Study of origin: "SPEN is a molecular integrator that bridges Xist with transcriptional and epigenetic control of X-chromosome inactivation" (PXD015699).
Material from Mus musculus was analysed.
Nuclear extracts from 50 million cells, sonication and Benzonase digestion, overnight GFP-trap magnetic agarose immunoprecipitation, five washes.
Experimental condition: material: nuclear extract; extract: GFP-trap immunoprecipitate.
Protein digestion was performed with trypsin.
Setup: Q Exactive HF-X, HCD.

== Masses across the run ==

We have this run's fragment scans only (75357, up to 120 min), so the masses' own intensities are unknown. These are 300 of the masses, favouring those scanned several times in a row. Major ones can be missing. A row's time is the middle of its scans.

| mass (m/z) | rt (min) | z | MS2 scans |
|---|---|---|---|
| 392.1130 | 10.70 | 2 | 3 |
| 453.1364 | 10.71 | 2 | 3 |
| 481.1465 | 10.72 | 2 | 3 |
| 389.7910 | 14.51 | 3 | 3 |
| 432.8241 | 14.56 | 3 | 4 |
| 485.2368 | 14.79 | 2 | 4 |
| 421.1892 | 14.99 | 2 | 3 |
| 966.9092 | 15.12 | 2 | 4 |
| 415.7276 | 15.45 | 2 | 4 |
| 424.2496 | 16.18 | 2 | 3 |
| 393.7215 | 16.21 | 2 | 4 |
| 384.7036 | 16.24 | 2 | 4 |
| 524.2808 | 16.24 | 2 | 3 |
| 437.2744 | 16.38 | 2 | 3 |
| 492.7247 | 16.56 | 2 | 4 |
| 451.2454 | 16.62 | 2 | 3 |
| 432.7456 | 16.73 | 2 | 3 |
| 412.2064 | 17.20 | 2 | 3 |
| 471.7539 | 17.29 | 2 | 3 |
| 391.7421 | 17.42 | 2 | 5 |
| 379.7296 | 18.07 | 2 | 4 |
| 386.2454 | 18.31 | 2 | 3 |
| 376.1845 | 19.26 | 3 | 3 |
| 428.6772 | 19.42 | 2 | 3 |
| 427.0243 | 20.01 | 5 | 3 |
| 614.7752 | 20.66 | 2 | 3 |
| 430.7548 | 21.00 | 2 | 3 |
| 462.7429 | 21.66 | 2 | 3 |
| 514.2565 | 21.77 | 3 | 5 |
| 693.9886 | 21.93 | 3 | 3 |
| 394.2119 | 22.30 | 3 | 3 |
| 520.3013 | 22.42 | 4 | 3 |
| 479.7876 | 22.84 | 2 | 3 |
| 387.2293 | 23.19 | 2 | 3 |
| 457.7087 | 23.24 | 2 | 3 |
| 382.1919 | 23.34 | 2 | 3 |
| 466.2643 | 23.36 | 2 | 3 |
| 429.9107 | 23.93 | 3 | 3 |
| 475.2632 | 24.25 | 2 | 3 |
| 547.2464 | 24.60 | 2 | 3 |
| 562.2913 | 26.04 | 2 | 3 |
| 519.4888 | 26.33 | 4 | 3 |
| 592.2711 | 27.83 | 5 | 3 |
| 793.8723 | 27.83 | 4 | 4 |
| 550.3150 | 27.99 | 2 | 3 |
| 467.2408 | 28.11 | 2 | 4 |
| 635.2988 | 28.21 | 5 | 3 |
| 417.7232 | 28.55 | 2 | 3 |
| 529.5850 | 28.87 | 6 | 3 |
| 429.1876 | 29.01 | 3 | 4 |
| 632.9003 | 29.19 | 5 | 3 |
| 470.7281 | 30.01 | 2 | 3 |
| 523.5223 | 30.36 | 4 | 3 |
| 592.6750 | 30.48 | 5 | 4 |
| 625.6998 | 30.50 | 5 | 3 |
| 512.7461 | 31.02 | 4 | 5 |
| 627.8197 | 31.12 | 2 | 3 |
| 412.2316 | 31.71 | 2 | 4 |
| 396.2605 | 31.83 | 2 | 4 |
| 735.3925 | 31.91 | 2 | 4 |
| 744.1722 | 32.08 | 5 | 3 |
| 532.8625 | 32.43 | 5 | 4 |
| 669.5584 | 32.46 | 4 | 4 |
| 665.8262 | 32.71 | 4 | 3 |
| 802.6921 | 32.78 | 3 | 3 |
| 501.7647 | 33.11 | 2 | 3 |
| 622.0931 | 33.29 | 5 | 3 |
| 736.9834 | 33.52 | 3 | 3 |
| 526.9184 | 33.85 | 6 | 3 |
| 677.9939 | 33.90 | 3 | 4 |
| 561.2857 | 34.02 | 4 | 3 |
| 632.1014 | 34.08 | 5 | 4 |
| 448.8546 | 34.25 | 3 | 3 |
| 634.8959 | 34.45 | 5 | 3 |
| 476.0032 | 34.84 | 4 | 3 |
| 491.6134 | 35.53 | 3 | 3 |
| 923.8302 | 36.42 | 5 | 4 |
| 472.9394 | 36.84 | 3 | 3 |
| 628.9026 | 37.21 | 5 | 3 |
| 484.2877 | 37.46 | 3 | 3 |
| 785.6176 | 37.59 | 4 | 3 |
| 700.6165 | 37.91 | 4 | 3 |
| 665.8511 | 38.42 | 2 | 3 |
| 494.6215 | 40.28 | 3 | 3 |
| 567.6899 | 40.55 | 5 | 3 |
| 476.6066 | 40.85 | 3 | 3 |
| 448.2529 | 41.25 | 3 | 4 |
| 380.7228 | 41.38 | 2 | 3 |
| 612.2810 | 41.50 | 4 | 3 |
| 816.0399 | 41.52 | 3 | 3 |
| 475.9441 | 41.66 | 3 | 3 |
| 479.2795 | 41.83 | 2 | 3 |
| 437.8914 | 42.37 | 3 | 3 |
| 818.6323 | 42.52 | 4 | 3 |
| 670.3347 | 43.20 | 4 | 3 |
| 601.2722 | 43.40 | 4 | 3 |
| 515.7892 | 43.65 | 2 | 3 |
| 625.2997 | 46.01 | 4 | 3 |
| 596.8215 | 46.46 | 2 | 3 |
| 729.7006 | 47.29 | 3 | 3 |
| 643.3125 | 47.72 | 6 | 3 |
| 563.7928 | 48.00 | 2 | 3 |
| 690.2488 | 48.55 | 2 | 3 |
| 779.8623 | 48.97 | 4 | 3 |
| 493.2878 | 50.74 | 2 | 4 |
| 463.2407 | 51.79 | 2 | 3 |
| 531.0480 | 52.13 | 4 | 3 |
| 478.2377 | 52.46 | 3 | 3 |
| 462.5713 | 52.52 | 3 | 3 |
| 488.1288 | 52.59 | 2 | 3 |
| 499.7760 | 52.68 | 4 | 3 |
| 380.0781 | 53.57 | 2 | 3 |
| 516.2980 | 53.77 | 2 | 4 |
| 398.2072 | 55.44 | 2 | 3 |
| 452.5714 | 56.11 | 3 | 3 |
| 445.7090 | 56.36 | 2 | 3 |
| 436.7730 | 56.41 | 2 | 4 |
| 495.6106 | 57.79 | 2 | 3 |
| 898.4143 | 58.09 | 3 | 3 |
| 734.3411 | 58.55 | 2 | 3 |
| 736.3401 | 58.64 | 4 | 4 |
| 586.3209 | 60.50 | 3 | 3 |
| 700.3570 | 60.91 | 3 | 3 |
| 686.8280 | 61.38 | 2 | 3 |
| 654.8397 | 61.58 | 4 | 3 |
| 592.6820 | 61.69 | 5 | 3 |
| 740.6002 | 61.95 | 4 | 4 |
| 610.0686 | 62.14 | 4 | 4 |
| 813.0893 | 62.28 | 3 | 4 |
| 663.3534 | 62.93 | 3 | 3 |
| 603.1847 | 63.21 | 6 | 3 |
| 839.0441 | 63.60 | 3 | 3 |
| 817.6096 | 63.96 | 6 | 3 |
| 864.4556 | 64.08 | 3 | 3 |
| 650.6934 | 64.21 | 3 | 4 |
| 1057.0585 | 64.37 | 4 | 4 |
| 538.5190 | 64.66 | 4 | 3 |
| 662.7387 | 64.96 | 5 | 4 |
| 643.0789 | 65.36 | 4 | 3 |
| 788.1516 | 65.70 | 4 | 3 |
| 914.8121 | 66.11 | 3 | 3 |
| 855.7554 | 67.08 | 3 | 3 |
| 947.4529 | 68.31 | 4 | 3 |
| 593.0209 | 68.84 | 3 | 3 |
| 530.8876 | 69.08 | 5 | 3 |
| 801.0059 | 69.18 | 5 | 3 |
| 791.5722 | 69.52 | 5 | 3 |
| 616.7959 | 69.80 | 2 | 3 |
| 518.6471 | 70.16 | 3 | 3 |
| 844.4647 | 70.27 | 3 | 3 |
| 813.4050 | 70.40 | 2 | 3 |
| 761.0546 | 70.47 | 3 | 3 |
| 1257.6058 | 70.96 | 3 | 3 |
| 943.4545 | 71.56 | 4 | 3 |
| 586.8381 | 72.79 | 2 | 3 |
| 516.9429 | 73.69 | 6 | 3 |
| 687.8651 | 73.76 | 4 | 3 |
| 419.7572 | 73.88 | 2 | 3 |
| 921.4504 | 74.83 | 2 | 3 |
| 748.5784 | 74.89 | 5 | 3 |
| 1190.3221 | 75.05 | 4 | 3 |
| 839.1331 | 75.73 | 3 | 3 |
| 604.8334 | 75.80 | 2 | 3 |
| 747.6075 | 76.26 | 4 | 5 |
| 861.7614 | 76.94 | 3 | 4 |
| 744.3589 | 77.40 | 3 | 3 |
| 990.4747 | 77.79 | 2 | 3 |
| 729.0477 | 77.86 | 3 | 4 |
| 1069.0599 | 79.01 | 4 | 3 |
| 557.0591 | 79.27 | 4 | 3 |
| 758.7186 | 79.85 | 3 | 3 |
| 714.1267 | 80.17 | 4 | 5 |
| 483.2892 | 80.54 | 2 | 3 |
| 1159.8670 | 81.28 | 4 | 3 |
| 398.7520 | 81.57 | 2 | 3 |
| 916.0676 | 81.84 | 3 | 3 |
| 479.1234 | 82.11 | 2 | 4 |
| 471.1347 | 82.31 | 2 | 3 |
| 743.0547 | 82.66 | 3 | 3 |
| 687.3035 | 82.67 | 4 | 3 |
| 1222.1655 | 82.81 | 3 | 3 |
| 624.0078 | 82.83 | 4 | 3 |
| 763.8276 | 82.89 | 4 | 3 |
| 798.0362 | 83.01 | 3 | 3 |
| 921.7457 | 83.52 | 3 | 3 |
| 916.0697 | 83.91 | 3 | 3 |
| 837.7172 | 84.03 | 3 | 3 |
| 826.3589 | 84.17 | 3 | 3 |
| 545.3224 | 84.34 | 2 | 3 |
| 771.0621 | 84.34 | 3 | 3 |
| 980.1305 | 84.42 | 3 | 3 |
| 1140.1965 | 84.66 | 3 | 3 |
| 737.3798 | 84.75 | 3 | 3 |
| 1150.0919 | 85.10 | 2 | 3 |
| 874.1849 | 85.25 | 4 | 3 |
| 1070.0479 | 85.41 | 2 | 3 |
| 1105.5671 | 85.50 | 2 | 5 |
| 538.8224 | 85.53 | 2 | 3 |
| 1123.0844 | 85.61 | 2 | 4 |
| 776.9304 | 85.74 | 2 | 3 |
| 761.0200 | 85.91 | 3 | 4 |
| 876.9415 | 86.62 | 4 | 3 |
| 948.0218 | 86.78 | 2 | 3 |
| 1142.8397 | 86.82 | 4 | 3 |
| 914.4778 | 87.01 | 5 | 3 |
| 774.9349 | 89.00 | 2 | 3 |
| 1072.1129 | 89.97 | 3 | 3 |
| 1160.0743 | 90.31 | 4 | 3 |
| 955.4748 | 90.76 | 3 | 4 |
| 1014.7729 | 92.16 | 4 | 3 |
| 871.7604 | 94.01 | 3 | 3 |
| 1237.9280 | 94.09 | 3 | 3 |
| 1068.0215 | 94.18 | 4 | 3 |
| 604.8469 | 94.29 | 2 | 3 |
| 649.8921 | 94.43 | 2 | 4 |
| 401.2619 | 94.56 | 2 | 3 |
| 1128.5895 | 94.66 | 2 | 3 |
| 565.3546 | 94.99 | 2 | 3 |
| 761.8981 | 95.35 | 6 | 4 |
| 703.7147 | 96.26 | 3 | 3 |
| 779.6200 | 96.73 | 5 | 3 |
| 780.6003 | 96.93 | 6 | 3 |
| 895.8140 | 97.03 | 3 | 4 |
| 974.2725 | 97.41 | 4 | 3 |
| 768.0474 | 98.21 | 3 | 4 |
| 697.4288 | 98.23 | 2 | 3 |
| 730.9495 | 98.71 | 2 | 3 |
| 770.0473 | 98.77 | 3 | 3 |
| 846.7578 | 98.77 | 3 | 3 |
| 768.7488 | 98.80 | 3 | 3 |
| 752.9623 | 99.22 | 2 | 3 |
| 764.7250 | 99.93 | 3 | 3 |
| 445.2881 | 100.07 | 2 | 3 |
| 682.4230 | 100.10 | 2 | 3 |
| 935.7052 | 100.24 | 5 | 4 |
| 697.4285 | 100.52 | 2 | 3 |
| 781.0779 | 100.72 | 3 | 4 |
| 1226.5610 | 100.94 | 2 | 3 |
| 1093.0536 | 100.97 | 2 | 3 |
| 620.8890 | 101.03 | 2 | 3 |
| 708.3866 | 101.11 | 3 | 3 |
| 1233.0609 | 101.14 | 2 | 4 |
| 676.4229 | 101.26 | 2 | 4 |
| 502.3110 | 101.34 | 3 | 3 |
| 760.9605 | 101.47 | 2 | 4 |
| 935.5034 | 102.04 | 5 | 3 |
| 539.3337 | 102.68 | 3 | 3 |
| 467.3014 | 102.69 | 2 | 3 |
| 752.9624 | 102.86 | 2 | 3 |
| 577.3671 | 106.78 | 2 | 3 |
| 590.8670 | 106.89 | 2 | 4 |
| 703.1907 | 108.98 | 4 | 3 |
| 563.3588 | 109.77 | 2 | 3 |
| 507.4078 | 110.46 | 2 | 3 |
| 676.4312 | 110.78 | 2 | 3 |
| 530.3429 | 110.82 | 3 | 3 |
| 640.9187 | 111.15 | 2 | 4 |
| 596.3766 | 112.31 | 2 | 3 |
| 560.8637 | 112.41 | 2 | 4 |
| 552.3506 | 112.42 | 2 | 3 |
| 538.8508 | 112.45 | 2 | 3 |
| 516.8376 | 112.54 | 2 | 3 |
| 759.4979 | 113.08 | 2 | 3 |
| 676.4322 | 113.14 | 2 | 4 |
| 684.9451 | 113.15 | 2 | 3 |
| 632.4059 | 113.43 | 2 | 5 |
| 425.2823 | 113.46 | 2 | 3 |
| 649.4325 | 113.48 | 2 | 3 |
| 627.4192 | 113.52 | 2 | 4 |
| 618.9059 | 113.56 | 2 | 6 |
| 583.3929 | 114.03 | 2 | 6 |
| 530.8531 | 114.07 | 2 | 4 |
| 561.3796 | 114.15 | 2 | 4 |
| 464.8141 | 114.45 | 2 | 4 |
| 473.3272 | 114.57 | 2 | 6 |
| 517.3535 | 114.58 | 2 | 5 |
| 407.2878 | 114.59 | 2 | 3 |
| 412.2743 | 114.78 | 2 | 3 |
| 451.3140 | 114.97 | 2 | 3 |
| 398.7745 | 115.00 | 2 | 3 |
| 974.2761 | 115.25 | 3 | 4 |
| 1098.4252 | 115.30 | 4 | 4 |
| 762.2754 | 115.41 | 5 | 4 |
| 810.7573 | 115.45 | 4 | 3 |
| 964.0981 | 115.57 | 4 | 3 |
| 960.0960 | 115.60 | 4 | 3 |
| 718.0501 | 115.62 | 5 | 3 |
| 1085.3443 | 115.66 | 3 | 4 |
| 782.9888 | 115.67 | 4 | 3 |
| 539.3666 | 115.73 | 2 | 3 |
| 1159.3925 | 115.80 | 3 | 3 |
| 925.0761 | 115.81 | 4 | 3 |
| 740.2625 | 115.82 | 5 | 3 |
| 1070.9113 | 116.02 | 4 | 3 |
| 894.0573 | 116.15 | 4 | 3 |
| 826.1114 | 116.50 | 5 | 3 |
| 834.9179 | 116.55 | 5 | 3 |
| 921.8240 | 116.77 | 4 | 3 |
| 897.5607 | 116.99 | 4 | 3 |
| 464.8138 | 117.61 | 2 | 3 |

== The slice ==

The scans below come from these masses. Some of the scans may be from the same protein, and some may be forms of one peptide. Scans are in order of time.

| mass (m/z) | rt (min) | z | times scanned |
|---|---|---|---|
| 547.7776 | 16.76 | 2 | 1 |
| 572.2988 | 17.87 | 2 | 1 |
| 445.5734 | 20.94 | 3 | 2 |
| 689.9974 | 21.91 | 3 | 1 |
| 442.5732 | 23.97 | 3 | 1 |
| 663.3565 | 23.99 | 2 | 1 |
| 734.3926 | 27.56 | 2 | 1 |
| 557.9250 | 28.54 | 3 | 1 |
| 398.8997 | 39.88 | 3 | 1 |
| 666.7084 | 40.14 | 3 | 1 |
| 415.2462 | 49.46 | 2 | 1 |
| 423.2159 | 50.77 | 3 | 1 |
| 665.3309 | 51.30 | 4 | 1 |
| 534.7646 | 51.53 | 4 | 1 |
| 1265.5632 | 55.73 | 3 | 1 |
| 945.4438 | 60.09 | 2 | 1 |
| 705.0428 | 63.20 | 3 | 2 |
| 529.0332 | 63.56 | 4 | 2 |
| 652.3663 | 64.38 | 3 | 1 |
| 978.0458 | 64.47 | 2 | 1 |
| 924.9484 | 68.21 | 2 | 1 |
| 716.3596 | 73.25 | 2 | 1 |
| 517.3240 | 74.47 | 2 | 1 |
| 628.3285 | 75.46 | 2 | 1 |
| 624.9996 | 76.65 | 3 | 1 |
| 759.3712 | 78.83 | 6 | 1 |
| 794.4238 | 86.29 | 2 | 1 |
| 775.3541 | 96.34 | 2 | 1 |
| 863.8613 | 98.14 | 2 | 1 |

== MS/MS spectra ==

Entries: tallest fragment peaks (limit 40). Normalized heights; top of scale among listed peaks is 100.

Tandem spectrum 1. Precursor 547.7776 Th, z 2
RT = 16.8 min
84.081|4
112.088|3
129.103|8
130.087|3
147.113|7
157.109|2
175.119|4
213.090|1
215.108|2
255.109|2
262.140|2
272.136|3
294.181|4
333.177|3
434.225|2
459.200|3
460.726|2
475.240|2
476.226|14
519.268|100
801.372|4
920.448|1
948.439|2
Rank 1: KEREEEFK
Chance of being right: 90%
Alternatives: none found
Source protein: Bcl-2-associated transcription factor 1 (Bclaf1, Q8K019)
Ions assigned:
- y1-18, 129.103
- y1, 147.113
- Imm-K-17, 84.081
- b6, 801.372
- y2, 294.181
- y1-17, 130.087
- Imm-R-17, 112.088
- b7, 948.439
- a7, 920.448

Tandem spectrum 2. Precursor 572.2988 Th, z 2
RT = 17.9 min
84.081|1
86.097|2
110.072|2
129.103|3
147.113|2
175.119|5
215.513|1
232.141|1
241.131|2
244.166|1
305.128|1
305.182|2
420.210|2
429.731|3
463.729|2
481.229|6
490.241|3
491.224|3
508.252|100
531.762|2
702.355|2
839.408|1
Rank 1: TREFPAHSAK
Chance of being right: 90%
Alternatives: none found
Source protein: THO complex subunit 3 (Thoc3, Q8VE80)
Ions assigned:
- y1-18, 129.103
- b9-18(2+), 490.241
- Imm-H, 110.072
- y1, 147.113
- b2-17, 241.131
- y3, 305.182
- b6, 702.355
- b8(2+), 463.729
- b7(2+), 420.210
- Imm-K-17, 84.081
- b7, 839.408

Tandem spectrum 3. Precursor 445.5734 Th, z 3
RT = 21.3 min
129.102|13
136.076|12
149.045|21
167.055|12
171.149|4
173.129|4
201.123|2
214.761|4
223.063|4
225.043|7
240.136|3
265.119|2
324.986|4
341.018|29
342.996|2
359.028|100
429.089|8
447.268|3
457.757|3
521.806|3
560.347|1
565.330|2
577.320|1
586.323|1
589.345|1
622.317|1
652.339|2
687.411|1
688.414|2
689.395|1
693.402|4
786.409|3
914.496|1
Rank 1: YEKPQELSGRK
Chance of being right: 90%
Alternatives: none found
Source protein: Lysine-specific demethylase 2B (Kdm2b, Q6P1G2)
Ions assigned:
- y1-18, 129.102
- Imm-Y, 136.076
- y8(2+), 457.757
- y9(2+), 521.806
- y4, 447.268
- a2, 265.119
- y8, 914.496
- y5, 560.347
- y10-18(2+), 577.320
- y10(2+), 586.323
- y6, 689.395

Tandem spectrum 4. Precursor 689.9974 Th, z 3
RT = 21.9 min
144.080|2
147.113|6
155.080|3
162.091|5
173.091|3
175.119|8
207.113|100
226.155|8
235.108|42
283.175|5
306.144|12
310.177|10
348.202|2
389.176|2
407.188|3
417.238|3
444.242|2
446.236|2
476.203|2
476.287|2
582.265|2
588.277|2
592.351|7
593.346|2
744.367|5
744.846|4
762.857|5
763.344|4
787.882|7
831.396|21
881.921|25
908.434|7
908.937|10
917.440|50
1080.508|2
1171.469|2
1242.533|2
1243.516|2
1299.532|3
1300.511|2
Rank 1: SFATSSHRNTEEEGPKYK
Chance of being right: 99%
Alternatives: none found
Source protein: Bcl-2-associated transcription factor 1 (Bclaf1, Q8K019)
Ions assigned:
- a2, 207.113
- y16(2+), 917.440
- b2, 235.108
- y15(2+), 881.921
- y14(2+), 831.396
- b3, 306.144
- y2, 310.177
- y16-18(2+) 13C, 908.937
- internal-PK, 226.155
- y13(2+), 787.882
- y5, 592.351
- y16-18(2+), 908.434
- y1, 147.113
- y12(2+), 744.367
- internal-GPK, 283.175
- internal-GP, 155.080
- b4, 407.188
- internal-AT, 173.091
- internal-GPKY, 446.236

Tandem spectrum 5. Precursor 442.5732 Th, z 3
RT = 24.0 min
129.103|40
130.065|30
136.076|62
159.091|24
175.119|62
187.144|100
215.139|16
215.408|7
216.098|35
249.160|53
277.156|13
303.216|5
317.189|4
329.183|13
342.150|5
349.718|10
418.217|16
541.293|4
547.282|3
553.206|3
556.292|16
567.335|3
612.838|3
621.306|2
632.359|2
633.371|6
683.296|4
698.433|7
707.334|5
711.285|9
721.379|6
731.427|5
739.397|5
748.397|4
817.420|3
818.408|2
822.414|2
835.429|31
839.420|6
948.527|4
Rank 1: TLYISDSDKRK
Chance of being right: 99%
Alternatives: none found
Source protein: Recombining binding protein suppressor of hairless (Rbpj, P31266)
Ions assigned:
- a2, 187.144
- Imm-Y, 136.076
- internal-LY-28, 249.160
- y1-18, 129.103
- y7, 835.429
- y9(2+), 556.292
- y7(2+), 418.217
- b2, 215.139
- internal-LY, 277.156
- y5, 633.371
- y2, 303.216
- y6, 748.397
- y5(2+), 317.189
- y7-18, 817.420
- y9-18(2+), 547.282
- y10(2+), 612.838
- y7-17, 818.408

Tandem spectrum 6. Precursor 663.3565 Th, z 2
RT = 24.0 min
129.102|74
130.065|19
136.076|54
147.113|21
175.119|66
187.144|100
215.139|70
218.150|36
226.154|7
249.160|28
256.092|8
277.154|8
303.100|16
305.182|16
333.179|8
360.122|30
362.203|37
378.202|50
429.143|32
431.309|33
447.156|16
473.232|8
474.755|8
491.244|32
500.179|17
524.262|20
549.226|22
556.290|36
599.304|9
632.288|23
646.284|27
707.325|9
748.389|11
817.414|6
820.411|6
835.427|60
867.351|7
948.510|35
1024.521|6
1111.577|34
Same neutral mass as scan 5, at another charge and at about the same time. Shared peaks include scan 5's b2, y6, y7 and y9(2+).
Rank 1: TLYISDSDKRK
Chance of being right: 99%
Alternatives: none found
Source protein: Recombining binding protein suppressor of hairless (Rbpj, P31266)
Ions assigned:
- a2, 187.144
- y1-18, 129.102
- b2, 215.139
- y7, 835.427
- Imm-Y, 136.076
- b3, 378.202
- y9(2+), 556.290
- y8, 948.510
- y9, 1111.577
- y3, 431.309
- internal-LY-28, 249.160
- y1, 147.113
- y6, 748.389
- internal-LY, 277.154
- y8(2+), 474.755
- y7-18, 817.414

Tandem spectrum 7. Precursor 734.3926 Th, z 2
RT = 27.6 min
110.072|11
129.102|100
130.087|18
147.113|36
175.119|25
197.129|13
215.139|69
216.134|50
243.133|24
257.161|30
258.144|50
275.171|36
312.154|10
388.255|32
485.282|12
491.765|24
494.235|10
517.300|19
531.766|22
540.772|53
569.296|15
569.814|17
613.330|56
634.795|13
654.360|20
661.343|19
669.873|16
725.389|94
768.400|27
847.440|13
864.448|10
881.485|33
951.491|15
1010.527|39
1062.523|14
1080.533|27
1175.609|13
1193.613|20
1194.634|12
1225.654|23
Rank 1: ELSKELNHEIQK
Chance of being right: 99%
Alternatives: none found
Source protein: Lysine-specific demethylase 2B (Kdm2b, Q6P1G2)
Ions assigned:
- y1-18, 129.102
- p-18(2+), 725.389
- a2, 215.139
- y10(2+), 613.330
- b9(2+), 540.772
- y2-17, 258.144
- internal-SK, 216.134
- y8, 1010.527
- y2, 275.171
- y1, 147.113
- y7, 881.485
- y3, 388.255
- y2-18, 257.161
- y6, 768.400
- b9, 1080.533
- b2, 243.133
- y10, 1225.654
- b9-18(2+), 531.766
- b10, 1193.613
- y5, 654.360
- b11(2+), 661.343
- y4, 517.300
- y1-17, 130.087
- y9(2+), 569.814
- y11(2+), 669.873
- b5-18, 569.296
- b8, 951.491
- b9-18, 1062.523
- b10-18, 1175.609
- Imm-H, 110.072
- b3-18, 312.154
- internal-ELNH, 494.235

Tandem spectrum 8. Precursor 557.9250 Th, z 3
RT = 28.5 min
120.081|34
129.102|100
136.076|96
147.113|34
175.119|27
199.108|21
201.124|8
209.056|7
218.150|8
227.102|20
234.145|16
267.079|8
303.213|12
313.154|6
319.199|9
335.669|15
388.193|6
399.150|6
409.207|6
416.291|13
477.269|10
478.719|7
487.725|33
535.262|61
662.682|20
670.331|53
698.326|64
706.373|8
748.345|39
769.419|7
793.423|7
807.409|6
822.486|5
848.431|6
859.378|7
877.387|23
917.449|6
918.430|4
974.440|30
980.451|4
Rank 1: GRSSFYPEGDQETAK
Chance of being right: 99%
Alternatives: none found
Source protein: Bcl-2-associated transcription factor 1 (Bclaf1, Q8K019)
Ions assigned:
- y1-18, 129.102
- Imm-Y, 136.076
- b6, 698.326
- b5, 535.262
- a6, 670.331
- y7, 748.345
- Imm-F, 120.081
- y1, 147.113
- y9(2+), 487.725
- y9, 974.440
- y8, 877.387
- internal-PE-28, 199.108
- internal-PE, 227.102
- y3, 319.199
- y2-17, 201.124
- y2, 218.150
- y8-18, 859.378
- y9-18(2+), 478.719
- b4, 388.193
- internal-PEGD, 399.150

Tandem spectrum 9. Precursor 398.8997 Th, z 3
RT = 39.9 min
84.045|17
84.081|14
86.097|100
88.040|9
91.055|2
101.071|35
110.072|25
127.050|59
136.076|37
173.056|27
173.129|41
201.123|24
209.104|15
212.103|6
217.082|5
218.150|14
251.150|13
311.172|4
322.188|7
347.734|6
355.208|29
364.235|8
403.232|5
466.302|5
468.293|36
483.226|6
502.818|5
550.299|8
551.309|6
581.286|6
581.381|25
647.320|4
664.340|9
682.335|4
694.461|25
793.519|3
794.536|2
Rank 1: GDQTVLILHAK
Chance of being right: 99%
Alternatives: none found
Source protein: Recombining binding protein suppressor of hairless (Rbpj, P31266)
Ions assigned:
- Imm-L/I, 86.097
- y4, 468.293
- Imm-Q, 101.071
- y3, 355.208
- b2, 173.056
- Imm-H, 110.072
- y5, 581.381
- y6, 694.461
- y2-17, 201.123
- Imm-Q-17, 84.045
- internal-HA, 209.104
- Imm-K-17, 84.081
- y2, 218.150
- internal-LH, 251.150
- Imm-D, 88.040
- internal-ILH, 364.235
- internal-LHA, 322.188
- y6(2+), 347.734
- y9-18(2+), 502.818

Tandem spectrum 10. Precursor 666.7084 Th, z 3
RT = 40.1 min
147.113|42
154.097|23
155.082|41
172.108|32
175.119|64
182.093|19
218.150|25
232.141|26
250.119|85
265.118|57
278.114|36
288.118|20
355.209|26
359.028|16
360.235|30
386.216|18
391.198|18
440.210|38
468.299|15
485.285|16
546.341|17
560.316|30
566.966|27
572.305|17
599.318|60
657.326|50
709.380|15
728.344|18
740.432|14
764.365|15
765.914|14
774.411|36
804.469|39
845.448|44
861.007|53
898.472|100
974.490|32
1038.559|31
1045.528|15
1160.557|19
Rank 1: NYLKERGDQTVLILHAK
Chance of being right: 99%
Alternatives: none found
Source protein: Recombining binding protein suppressor of hairless (Rbpj, P31266)
Ions assigned:
- a2, 250.119
- y15(2+), 861.007
- y1, 147.113
- y14(2+), 804.469
- b2, 278.114
- y3, 355.209
- y2, 218.150
- b3, 391.198
- b12(2+), 709.380
- b13(2+), 765.914

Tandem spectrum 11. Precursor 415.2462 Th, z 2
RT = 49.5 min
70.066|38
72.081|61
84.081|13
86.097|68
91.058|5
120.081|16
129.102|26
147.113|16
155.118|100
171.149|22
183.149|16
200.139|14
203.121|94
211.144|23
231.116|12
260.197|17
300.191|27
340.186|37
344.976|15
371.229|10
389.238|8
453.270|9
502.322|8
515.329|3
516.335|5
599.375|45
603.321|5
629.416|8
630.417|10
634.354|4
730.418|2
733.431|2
Rank 1: VMPLELK
Chance of being right: 99%
Alternatives: none found
Source protein: DNA replication ATP-dependent helicase/nuclease DNA2 (Dna2, Q6ZQJ5)
Ions assigned:
- a2, 203.121
- Imm-L/I, 86.097
- Imm-V, 72.081
- y5, 599.375
- Imm-P, 70.066
- internal-PLE, 340.186
- y5(2+), 300.191
- y1-18, 129.102
- internal-PL, 211.144
- y2, 260.197
- y1, 147.113
- internal-PL-28, 183.149
- Imm-K-17, 84.081
- b2, 231.116
- y3-18, 371.229
- internal-PLEL, 453.270
- y3, 389.238
- y4, 502.322
- y6, 730.418

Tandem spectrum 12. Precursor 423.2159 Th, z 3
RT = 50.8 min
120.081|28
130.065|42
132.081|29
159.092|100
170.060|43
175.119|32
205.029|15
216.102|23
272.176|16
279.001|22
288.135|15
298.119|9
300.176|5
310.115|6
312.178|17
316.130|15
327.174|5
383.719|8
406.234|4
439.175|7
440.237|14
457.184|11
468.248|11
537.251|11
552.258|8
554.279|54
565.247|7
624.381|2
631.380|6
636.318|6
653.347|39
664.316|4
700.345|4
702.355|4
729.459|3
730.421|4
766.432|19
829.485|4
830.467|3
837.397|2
Rank 1: WEWLVNQHR
Chance of being right: 99%
Alternatives: none found
Source protein: Splicing factor 3B subunit 5 (Sf3b5, Q923D4)
Ions assigned:
- Imm-W, 159.092
- y4, 554.279
- y5, 653.347
- y1, 175.119
- y6, 766.432
- y2, 312.178
- b2, 316.130
- a2, 288.135
- y3, 440.237
- y4-17, 537.251
- y7-17(2+), 468.248
- b2-18, 298.119
- y6(2+), 383.719
- y5-17, 636.318
- y5(2+), 327.174

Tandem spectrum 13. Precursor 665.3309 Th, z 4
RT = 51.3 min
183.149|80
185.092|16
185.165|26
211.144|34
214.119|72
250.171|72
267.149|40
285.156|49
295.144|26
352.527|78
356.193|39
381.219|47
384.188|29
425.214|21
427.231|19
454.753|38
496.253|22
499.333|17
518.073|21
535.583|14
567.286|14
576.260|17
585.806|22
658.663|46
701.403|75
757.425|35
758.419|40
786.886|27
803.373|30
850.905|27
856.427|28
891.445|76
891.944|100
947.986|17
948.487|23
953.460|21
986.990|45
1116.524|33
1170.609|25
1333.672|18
Rank 1: AAAAAASATPSAQQQYGFQHPLAMAAK
Chance of being right: 90%
Alternatives: none found
Source protein: Splicing factor 1 (Sf1, D3YZC9)
Ions assigned:
- y7, 701.403
- b3, 214.119
- b4, 285.156
- y18(2+), 986.990
- b4-18, 267.149
- b5, 356.193
- internal-PSAQ, 384.188
- y14-17(2+), 786.886
- y11, 1170.609
- y11(2+), 585.806
- b7-18, 496.253
- b6, 427.231
- y12, 1333.672
- b8-18, 567.286

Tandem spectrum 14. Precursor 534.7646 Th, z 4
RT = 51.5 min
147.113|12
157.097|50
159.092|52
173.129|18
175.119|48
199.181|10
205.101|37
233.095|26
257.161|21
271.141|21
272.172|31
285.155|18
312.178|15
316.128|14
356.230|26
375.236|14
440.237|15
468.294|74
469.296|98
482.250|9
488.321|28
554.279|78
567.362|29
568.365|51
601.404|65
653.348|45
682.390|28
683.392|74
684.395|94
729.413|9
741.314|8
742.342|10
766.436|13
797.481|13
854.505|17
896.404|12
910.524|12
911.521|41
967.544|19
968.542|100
Relative to scan 12, this peptide measures about 868.40 Da heavier. Shared peaks include scan 12's y1, y2, y3, y4, y5 and y6.
Rank 1: GTGHADTTKWEWLVNQHR
Chance of being right: 90%
Alternatives: none found
Source protein: Splicing factor 3B subunit 5 (Sf3b5, Q923D4)
Ions assigned:
- y4, 554.279
- Imm-W, 159.092
- y1, 175.119
- y5, 653.348
- y2, 312.178
- y3, 440.237
- y6, 766.436
- b8, 741.314

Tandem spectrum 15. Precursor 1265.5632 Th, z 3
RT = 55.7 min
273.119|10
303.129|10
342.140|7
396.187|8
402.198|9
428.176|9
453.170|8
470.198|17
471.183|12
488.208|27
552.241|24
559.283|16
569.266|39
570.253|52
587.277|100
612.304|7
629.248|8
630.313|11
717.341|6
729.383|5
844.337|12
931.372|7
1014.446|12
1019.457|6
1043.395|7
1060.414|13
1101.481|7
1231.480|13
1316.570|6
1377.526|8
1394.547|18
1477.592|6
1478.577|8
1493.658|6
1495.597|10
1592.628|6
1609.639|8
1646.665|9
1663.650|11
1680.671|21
Rank 1: ANSSQVPSNESNTNSEGNYTNASTNSTSVTSSTATVVS
Chance of being right: 60%
Alternatives: something else (prob. 40%)
Source protein: Recombining binding protein suppressor of hairless (Rbpj, P31266), if the peptide is right
Ions assigned:
- b6, 587.277
- b6-17, 570.253
- b6-18, 569.266
- b5, 488.208
- b5-18, 470.198
- a6, 559.283
- b10, 1014.446
- b5-17, 471.183
- internal-SSQ, 303.129
- b3, 273.119
- internal-SSQV, 402.198
- internal-PSNE, 428.176
- internal-PSNESN, 629.248
- b4-18, 342.140
- b11, 1101.481
- b13, 1316.570

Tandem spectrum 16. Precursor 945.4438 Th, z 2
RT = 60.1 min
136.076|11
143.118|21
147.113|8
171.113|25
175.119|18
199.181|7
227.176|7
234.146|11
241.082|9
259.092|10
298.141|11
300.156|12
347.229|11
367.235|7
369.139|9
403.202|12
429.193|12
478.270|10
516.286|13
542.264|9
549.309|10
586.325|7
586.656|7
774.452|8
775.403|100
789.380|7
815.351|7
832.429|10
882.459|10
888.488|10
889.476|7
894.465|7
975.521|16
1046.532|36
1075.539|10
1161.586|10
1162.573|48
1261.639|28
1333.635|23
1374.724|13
Rank 1: AVEEQGDDASIPEAMLSK
Chance of being right: 99%
Alternatives: none found
Source protein: DNA replication ATP-dependent helicase/nuclease DNA2 (Dna2, Q6ZQJ5)
Ions assigned:
- y7, 775.403
- b2, 171.113
- y13, 1333.635
- a2, 143.118
- y9, 975.521
- b3, 300.156
- internal-AMLS, 403.202
- internal-PEA, 298.141
- y2, 234.146
- y3, 347.229
- internal-EE, 259.092
- y5, 549.309
- y11, 1161.586
- y4, 478.270
- y8, 888.488
- internal-EE-18, 241.082
- internal-PEAML, 542.264
- y1, 147.113

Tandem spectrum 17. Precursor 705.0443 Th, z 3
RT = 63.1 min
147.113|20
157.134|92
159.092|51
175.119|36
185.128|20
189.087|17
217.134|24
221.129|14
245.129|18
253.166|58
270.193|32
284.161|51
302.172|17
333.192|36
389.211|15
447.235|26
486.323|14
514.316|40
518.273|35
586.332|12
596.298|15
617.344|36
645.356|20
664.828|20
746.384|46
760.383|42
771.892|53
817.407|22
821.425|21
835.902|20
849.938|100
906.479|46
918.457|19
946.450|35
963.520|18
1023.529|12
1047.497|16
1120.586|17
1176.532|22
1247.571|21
Rank 1: STLLGVLTHGELDNGRGFAR
Chance of being right: 90%
Alternatives: none found
Source protein: GTP-binding protein 1 (Gtpbp1, O08582)
Ions assigned:
- y16(2+), 849.938
- y14(2+), 771.892
- b3-18, 284.161
- y17(2+), 906.479
- y7-17, 760.383
- y1, 175.119
- y15(2+), 821.425
- y12(2+), 664.828
- b3, 302.172
- b2, 189.087
- y11(2+), 596.298
- y7(2+), 389.211

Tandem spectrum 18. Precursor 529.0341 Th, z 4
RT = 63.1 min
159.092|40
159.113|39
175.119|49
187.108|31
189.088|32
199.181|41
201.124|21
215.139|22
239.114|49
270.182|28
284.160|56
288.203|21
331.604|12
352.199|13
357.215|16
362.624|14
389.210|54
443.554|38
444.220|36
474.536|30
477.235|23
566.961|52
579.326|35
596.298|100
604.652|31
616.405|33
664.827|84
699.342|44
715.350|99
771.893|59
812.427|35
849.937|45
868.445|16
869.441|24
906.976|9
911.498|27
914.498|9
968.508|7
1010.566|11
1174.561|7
Same neutral mass as scan 17, at another charge and at about the same time. Shared peaks include that scan's b2, y1, y7(2+), y11(2+), y12(2+), y14(2+) and y16(2+).
Rank 1: STLLGVLTHGELDNGRGFAR
Chance of being right: 90%
Alternatives: none found
Source protein: GTP-binding protein 1 (Gtpbp1, O08582)
Ions assigned:
- y11(2+), 596.298
- y13(2+), 715.350
- y12(2+), 664.827
- y14(2+), 771.893
- b3-18, 284.160
- y7(2+), 389.210
- y16(3+), 566.961
- y1, 175.119
- internal-TH, 239.114
- y16(2+), 849.937
- y12(3+), 443.554
- y15-18(2+), 812.427
- b2, 189.088
- y17(3+), 604.652
- internal-LGV, 270.182
- y13(3+), 477.235
- internal-TL, 215.139
- internal-LTH, 352.199
- y11-17, 1174.561

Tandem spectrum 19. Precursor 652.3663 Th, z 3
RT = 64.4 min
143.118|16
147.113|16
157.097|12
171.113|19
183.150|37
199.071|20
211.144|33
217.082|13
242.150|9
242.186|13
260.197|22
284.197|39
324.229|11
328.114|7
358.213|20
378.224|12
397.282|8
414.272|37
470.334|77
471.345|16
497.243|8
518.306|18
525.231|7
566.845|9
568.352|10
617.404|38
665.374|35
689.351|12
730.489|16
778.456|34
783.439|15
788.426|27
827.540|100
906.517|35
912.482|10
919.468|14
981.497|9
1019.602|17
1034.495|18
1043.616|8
Rank 1: LKQEQGVESEPLFPILK
Chance of being right: 99%
Alternatives: none found
Source protein: Splicing factor Cactin (Cactin, Q9CS00)
Ions assigned:
- y7, 827.540
- y4, 470.334
- y5, 617.404
- y7(2+), 414.272
- internal-PL-28, 183.150
- internal-PL, 211.144
- y2, 260.197
- internal-ES-18, 199.071
- internal-PLF, 358.213
- y1, 147.113
- y6, 730.489
- b7, 783.439
- b2, 242.186
- internal-ES, 217.082
- internal-GV, 157.097
- internal-PIL, 324.229
- b8, 912.482
- internal-PLFPI, 568.352
- b9-18, 981.497
- y9, 1043.616
Probably co-isolated: GILLQLFGGTRK (2+, m/z 651.90): b2 171.113, b3 284.197, b4 397.282, y5 518.306, y6 665.374, y7 778.456, y8 906.517, y9 1019.602

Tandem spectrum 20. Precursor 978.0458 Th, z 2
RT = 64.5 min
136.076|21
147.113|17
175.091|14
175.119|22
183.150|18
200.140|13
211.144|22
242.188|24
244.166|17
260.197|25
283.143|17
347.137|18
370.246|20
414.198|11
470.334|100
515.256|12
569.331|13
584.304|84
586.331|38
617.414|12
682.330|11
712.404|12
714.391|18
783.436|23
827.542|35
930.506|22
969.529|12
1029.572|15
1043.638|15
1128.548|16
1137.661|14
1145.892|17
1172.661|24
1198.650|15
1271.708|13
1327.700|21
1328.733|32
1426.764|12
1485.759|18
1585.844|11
The same neutral mass as scan 19, at another charge and at about the same time. Recurring here: scan 19's b2, b7, y1, y2, y4, y5 and y7.
Rank 1: LKQEQGVESEPLFPILK
Chance of being right: 99%
Alternatives: none found
Source protein: Splicing factor Cactin (Cactin, Q9CS00)
Ions assigned:
- y4, 470.334
- y7, 827.542
- y12, 1328.733
- y2, 260.197
- y10, 1172.661
- b2, 242.188
- b7, 783.436
- internal-PL, 211.144
- b3, 370.246
- b13, 1485.759
- internal-PL-28, 183.150
- y1, 147.113
- b10, 1128.548
- y11, 1271.708
- y5, 617.414
- p-17(2+), 969.529
- internal-EQGV, 414.198
- y14, 1585.844
Probably co-isolated: AMEEMNGKDLEGENIEIVFAKPPDQK (3+, m/z 978.14): y5 584.304, y6 712.404, y8 930.506, y9 1029.572

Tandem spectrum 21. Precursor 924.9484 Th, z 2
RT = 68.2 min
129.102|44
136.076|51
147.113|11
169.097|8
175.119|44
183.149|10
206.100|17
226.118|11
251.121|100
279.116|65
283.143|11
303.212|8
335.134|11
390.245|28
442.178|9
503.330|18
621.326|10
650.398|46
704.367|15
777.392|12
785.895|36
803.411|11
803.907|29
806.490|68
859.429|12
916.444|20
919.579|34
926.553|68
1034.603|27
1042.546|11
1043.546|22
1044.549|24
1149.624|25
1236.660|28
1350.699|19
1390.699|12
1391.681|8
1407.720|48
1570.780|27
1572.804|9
Rank 1: MFYGNSDDIGVFLSKR
Chance of being right: 99%
Alternatives: none found
Source protein: Recombining binding protein suppressor of hairless (Rbpj, P31266)
Ions assigned:
- a2, 251.121
- y7, 806.490
- b2, 279.116
- Imm-Y, 136.076
- y13, 1407.720
- y5, 650.398
- y1, 175.119
- y14(2+), 785.895
- y8, 919.579
- y3, 390.245
- y11, 1236.660
- y14, 1570.780
- y9, 1034.603
- y10, 1149.624
- p-17(2+), 916.444
- y12, 1350.699
- y4, 503.330
- y13(2+), 704.367
- y13-17, 1390.699
- y15(2+), 859.429
- internal-YGN, 335.134
- b3, 442.178
- y2, 303.212

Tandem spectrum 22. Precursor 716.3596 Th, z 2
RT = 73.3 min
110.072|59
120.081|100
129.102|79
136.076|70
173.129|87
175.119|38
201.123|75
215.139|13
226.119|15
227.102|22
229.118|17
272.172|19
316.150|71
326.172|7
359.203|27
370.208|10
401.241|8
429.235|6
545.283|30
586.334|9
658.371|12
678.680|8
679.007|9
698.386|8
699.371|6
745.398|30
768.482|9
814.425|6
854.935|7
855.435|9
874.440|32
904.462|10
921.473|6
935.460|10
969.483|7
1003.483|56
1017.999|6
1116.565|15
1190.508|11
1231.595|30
Rank 1: SLDIEESIWSPR
Chance of being right: 99%
Alternatives: none found
Source protein: DNA replication ATP-dependent helicase/nuclease DNA2 (Dna2, Q6ZQJ5)
Ions assigned:
- a2, 173.129
- b2, 201.123
- b3, 316.150
- y8, 1003.483
- y1, 175.119
- y7, 874.440
- y4, 545.283
- y10, 1231.595
- y6, 745.398
- y3, 359.203
- y2, 272.172
- internal-LD, 229.118
- y9, 1116.565
- y5, 658.371
- a4, 401.241
- b4, 429.235

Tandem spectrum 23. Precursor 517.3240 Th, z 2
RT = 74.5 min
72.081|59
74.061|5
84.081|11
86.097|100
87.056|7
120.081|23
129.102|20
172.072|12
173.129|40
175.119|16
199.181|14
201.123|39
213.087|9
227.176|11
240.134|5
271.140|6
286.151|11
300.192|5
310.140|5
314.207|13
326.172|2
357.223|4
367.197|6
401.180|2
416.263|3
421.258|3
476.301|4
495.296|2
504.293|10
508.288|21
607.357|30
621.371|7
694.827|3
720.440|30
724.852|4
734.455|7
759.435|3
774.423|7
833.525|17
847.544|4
Rank 1: SLILVSFVR
Chance of being right: 99%
Alternatives: none found
Source protein: DNA replication ATP-dependent helicase/nuclease DNA2 (Dna2, Q6ZQJ5)
Ions assigned:
- Imm-L/I, 86.097
- Imm-V, 72.081
- a2, 173.129
- b2, 201.123
- y6, 720.440
- y5, 607.357
- Imm-F, 120.081
- y4, 508.288
- y7, 833.525
- y1, 175.119
- internal-LI-28, 199.181
- b3, 314.207
- internal-LI, 227.176
- internal-LVS, 300.192
- y3, 421.258

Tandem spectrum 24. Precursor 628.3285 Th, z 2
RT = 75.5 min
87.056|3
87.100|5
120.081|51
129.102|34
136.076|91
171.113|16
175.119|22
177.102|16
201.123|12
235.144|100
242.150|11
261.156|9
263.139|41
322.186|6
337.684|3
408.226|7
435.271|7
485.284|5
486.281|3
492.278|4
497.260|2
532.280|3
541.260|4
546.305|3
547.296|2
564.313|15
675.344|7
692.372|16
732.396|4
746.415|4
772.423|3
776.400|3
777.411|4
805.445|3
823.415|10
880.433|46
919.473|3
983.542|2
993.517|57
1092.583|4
Rank 1: YVLGMQELFR
Chance of being right: 99%
Alternatives: none found
Source protein: THO complex subunit 3 (Thoc3, Q8VE80)
Ions assigned:
- a2, 235.144
- Imm-Y, 136.076
- y8, 993.517
- Imm-F, 120.081
- y7, 880.433
- b2, 263.139
- y1, 175.119
- internal-LG, 171.113
- y5, 692.372
- y4, 564.313
- y6, 823.415
- y5-17, 675.344
- y3, 435.271
- y2, 322.186
- y9, 1092.583
- y5-18(2+), 337.684
- y4-18, 546.305
- y8(2+), 497.260

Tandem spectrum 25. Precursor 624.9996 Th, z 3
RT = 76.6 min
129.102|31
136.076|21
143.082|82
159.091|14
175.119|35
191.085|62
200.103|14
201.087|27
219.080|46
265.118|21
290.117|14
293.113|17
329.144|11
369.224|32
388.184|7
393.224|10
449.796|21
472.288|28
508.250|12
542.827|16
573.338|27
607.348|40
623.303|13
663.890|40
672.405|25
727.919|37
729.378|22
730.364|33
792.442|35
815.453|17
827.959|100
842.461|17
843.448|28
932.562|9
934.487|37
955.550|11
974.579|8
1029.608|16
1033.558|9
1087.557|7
Rank 1: SMAEQIEADVILLRER
Chance of being right: 99%
Alternatives: none found
Source protein: GTP-binding protein 1 (Gtpbp1, O08582)
Ions assigned:
- y14(2+), 827.959
- a2, 191.085
- b2, 219.080
- y11(2+), 663.890
- y10(2+), 607.348
- y12(2+), 727.919
- y13(2+), 792.442
- y1, 175.119
- internal-AE, 201.087
- y7(2+), 449.796
- y9(2+), 542.827
- b3, 290.117
- internal-AEQ, 329.144

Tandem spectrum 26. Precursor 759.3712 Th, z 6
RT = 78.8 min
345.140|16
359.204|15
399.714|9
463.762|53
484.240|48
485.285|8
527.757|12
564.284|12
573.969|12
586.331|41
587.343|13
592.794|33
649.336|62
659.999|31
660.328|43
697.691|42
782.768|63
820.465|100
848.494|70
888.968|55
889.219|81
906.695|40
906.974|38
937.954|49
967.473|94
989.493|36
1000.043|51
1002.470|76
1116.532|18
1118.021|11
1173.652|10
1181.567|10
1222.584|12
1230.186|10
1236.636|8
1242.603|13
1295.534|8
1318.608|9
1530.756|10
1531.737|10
Rank 1: TIMQLCHDRGYLVTQDELDQTLEEFKAQFGDKPSEGRPR
Chance of being right: 90%
Alternatives: none found
Source protein: DNA-directed RNA polymerases I, II, and III subunit RPABC1 (Polr2e, Q80UW8)
Ions assigned:
- b17(2+), 1002.470
- y8(2+), 463.762
- b16(2+), 937.954
- y17(3+) 13C, 660.328
- y18(3+), 697.691
- y17(2+), 989.493
- y17(3+), 659.999
- b19(2+), 1116.532
- internal-TQD, 345.140
- y15(3+), 573.969
- b13, 1530.756
- y7(2+), 399.714
- b11, 1318.608

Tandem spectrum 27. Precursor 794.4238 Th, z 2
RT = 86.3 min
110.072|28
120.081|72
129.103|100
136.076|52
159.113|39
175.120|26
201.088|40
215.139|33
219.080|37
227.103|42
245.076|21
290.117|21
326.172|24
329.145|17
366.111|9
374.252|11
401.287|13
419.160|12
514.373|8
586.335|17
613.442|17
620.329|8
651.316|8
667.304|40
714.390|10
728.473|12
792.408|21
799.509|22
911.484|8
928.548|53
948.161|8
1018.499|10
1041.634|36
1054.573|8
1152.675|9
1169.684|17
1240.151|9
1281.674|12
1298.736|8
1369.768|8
Against scan 25, this peptide measures about 285.14 Da lighter. Recurring here: that scan's b2, b3 and y1.
Rank 1: SMAEQIEADVILLR
Chance of being right: 99%
Alternatives: none found
Source protein: GTP-binding protein 1 (Gtpbp1, O08582)
Ions assigned:
- y8, 928.548
- b2, 219.080
- y9, 1041.634
- y1, 175.120
- y7, 799.509
- b3, 290.117
- y10, 1169.684
- y5, 613.442
- internal-AEQ, 329.145
- y3, 401.287
- b4, 419.160
- y6, 728.473
- y10-17, 1152.675
- y11, 1298.736
- y4, 514.373
- y12, 1369.768

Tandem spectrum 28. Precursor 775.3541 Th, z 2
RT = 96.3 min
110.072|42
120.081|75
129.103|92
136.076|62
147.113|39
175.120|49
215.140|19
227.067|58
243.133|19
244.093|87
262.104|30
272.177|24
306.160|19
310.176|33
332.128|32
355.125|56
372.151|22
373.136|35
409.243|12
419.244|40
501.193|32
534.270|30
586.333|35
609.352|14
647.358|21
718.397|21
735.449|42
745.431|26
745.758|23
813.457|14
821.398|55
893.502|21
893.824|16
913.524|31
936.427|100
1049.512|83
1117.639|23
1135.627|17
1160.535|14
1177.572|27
Rank 1: [+42.0106]-SDQQLDCALDLMR
Chance of being right: 99%
Alternatives: none found
Source protein: Isoform 2 of F-actin-capping protein subunit beta (Capzb, P47757-2) (or a close relative)
Ions assigned:
- y8, 936.427
- internal-DQ, 244.093
- y9, 1049.512
- b2-18, 227.067
- b3-18, 355.125
- y7, 821.398
- y1, 175.120
- y3, 419.244
- b3, 373.136
- b4, 501.193
- internal-LDC, 332.128
- y4, 534.270
- y10, 1177.572
- internal-DQQ, 372.151
- y6, 718.397
- y5, 647.358
- y2, 306.160
- y10-17, 1160.535

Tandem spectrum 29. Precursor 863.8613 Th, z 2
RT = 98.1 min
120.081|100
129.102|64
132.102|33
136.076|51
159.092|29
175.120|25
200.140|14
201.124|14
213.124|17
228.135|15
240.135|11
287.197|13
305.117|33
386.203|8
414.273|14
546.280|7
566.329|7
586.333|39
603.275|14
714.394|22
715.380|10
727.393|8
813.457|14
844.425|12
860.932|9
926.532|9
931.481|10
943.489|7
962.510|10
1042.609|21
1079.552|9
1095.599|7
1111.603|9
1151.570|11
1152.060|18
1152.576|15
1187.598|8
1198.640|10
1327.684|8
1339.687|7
Rank 1: not identified

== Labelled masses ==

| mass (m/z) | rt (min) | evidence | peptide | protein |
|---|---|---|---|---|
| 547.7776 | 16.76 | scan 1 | KEREEEFK | Bclaf1 |
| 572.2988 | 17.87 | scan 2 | TREFPAHSAK | Thoc3 |
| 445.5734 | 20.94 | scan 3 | YEKPQELSGRK | Kdm2b |
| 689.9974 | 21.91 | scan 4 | SFATSSHRNTEEEGPKYK | Bclaf1 |
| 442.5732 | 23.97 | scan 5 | TLYISDSDKRK | Rbpj |
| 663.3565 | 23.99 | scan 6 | TLYISDSDKRK | Rbpj |
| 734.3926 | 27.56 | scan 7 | ELSKELNHEIQK | Kdm2b |
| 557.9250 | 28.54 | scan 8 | GRSSFYPEGDQETAK | Bclaf1 |
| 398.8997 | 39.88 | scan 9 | GDQTVLILHAK | Rbpj |
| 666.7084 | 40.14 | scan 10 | NYLKERGDQTVLILHAK | Rbpj |
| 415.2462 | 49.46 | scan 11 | VMPLELK | Dna2 |
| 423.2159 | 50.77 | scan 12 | WEWLVNQHR | Sf3b5 |
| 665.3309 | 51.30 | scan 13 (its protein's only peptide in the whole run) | AAAAAASATPSAQQQYGFQHPLAMAAK | Sf1 (rests on one peptide) |
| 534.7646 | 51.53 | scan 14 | GTGHADTTKWEWLVNQHR | Sf3b5 |
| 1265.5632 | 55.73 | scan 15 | ANSSQVPSNESNTNSEGNYTNASTNSTSVTSSTATVVS (uncertain) | Rbpj, if the peptide is right |
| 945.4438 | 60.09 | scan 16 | AVEEQGDDASIPEAMLSK | Dna2 |
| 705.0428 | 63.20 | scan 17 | STLLGVLTHGELDNGRGFAR | Gtpbp1 |
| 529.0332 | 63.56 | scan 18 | STLLGVLTHGELDNGRGFAR | Gtpbp1 |
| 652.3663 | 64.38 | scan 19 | LKQEQGVESEPLFPILK | Cactin |
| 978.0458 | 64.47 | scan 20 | LKQEQGVESEPLFPILK | Cactin |
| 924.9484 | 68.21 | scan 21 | MFYGNSDDIGVFLSKR | Rbpj |
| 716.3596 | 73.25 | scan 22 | SLDIEESIWSPR | Dna2 |
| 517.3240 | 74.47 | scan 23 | SLILVSFVR | Dna2 |
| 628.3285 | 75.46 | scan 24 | YVLGMQELFR | Thoc3 |
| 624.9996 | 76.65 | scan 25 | SMAEQIEADVILLRER | Gtpbp1 |
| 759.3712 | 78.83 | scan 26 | TIMQLCHDRGYLVTQDELDQTLEEFKAQFGDKPSEGRPR | Polr2e |
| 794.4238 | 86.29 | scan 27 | SMAEQIEADVILLR | Gtpbp1 |
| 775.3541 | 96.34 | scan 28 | [+42.0106]-SDQQLDCALDLMR | Capzb (or a close relative) |
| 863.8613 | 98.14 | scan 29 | unknown | - |

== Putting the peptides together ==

- Scans 1, 4 and 8: 3 peptides of Bcl-2-associated transcription factor 1 (Bclaf1, Q8K019). These scans cover residues 316-330, 420-437 and 770-777 of its 919 residues.
- Scans 2 and 24: 2 peptides of THO complex subunit 3 (Thoc3, Q8VE80). These scans cover residues 34-43 and 48-57 of its 351 residues.
- Scans 3 and 7: 2 peptides of Lysine-specific demethylase 2B (Kdm2b, Q6P1G2). These scans cover residues 779-789 and 922-933 of its 1309 residues.
- Scans 5, 6, 9, 10 and 21: 4 peptides of Recombining binding protein suppressor of hairless (Rbpj, P31266). These scans cover residues 64-80, 153-163 and 171-186 of its 526 residues. Scan 15 may belong here too.
- Scans 11, 16, 22 and 23: 4 peptides of DNA replication ATP-dependent helicase/nuclease DNA2 (Dna2, Q6ZQJ5). These scans cover residues 259-270, 295-301, 409-426 and 977-985 of its 1062 residues.
- Scans 12 and 14: 2 peptides of Splicing factor 3B subunit 5 (Sf3b5, Q923D4). These scans cover residues 20-37 of its 86 residues.
- Scans 17, 18, 25 and 27: 3 peptides of GTP-binding protein 1 (Gtpbp1, O08582). These scans cover residues 122-137 and 174-193 of its 668 residues.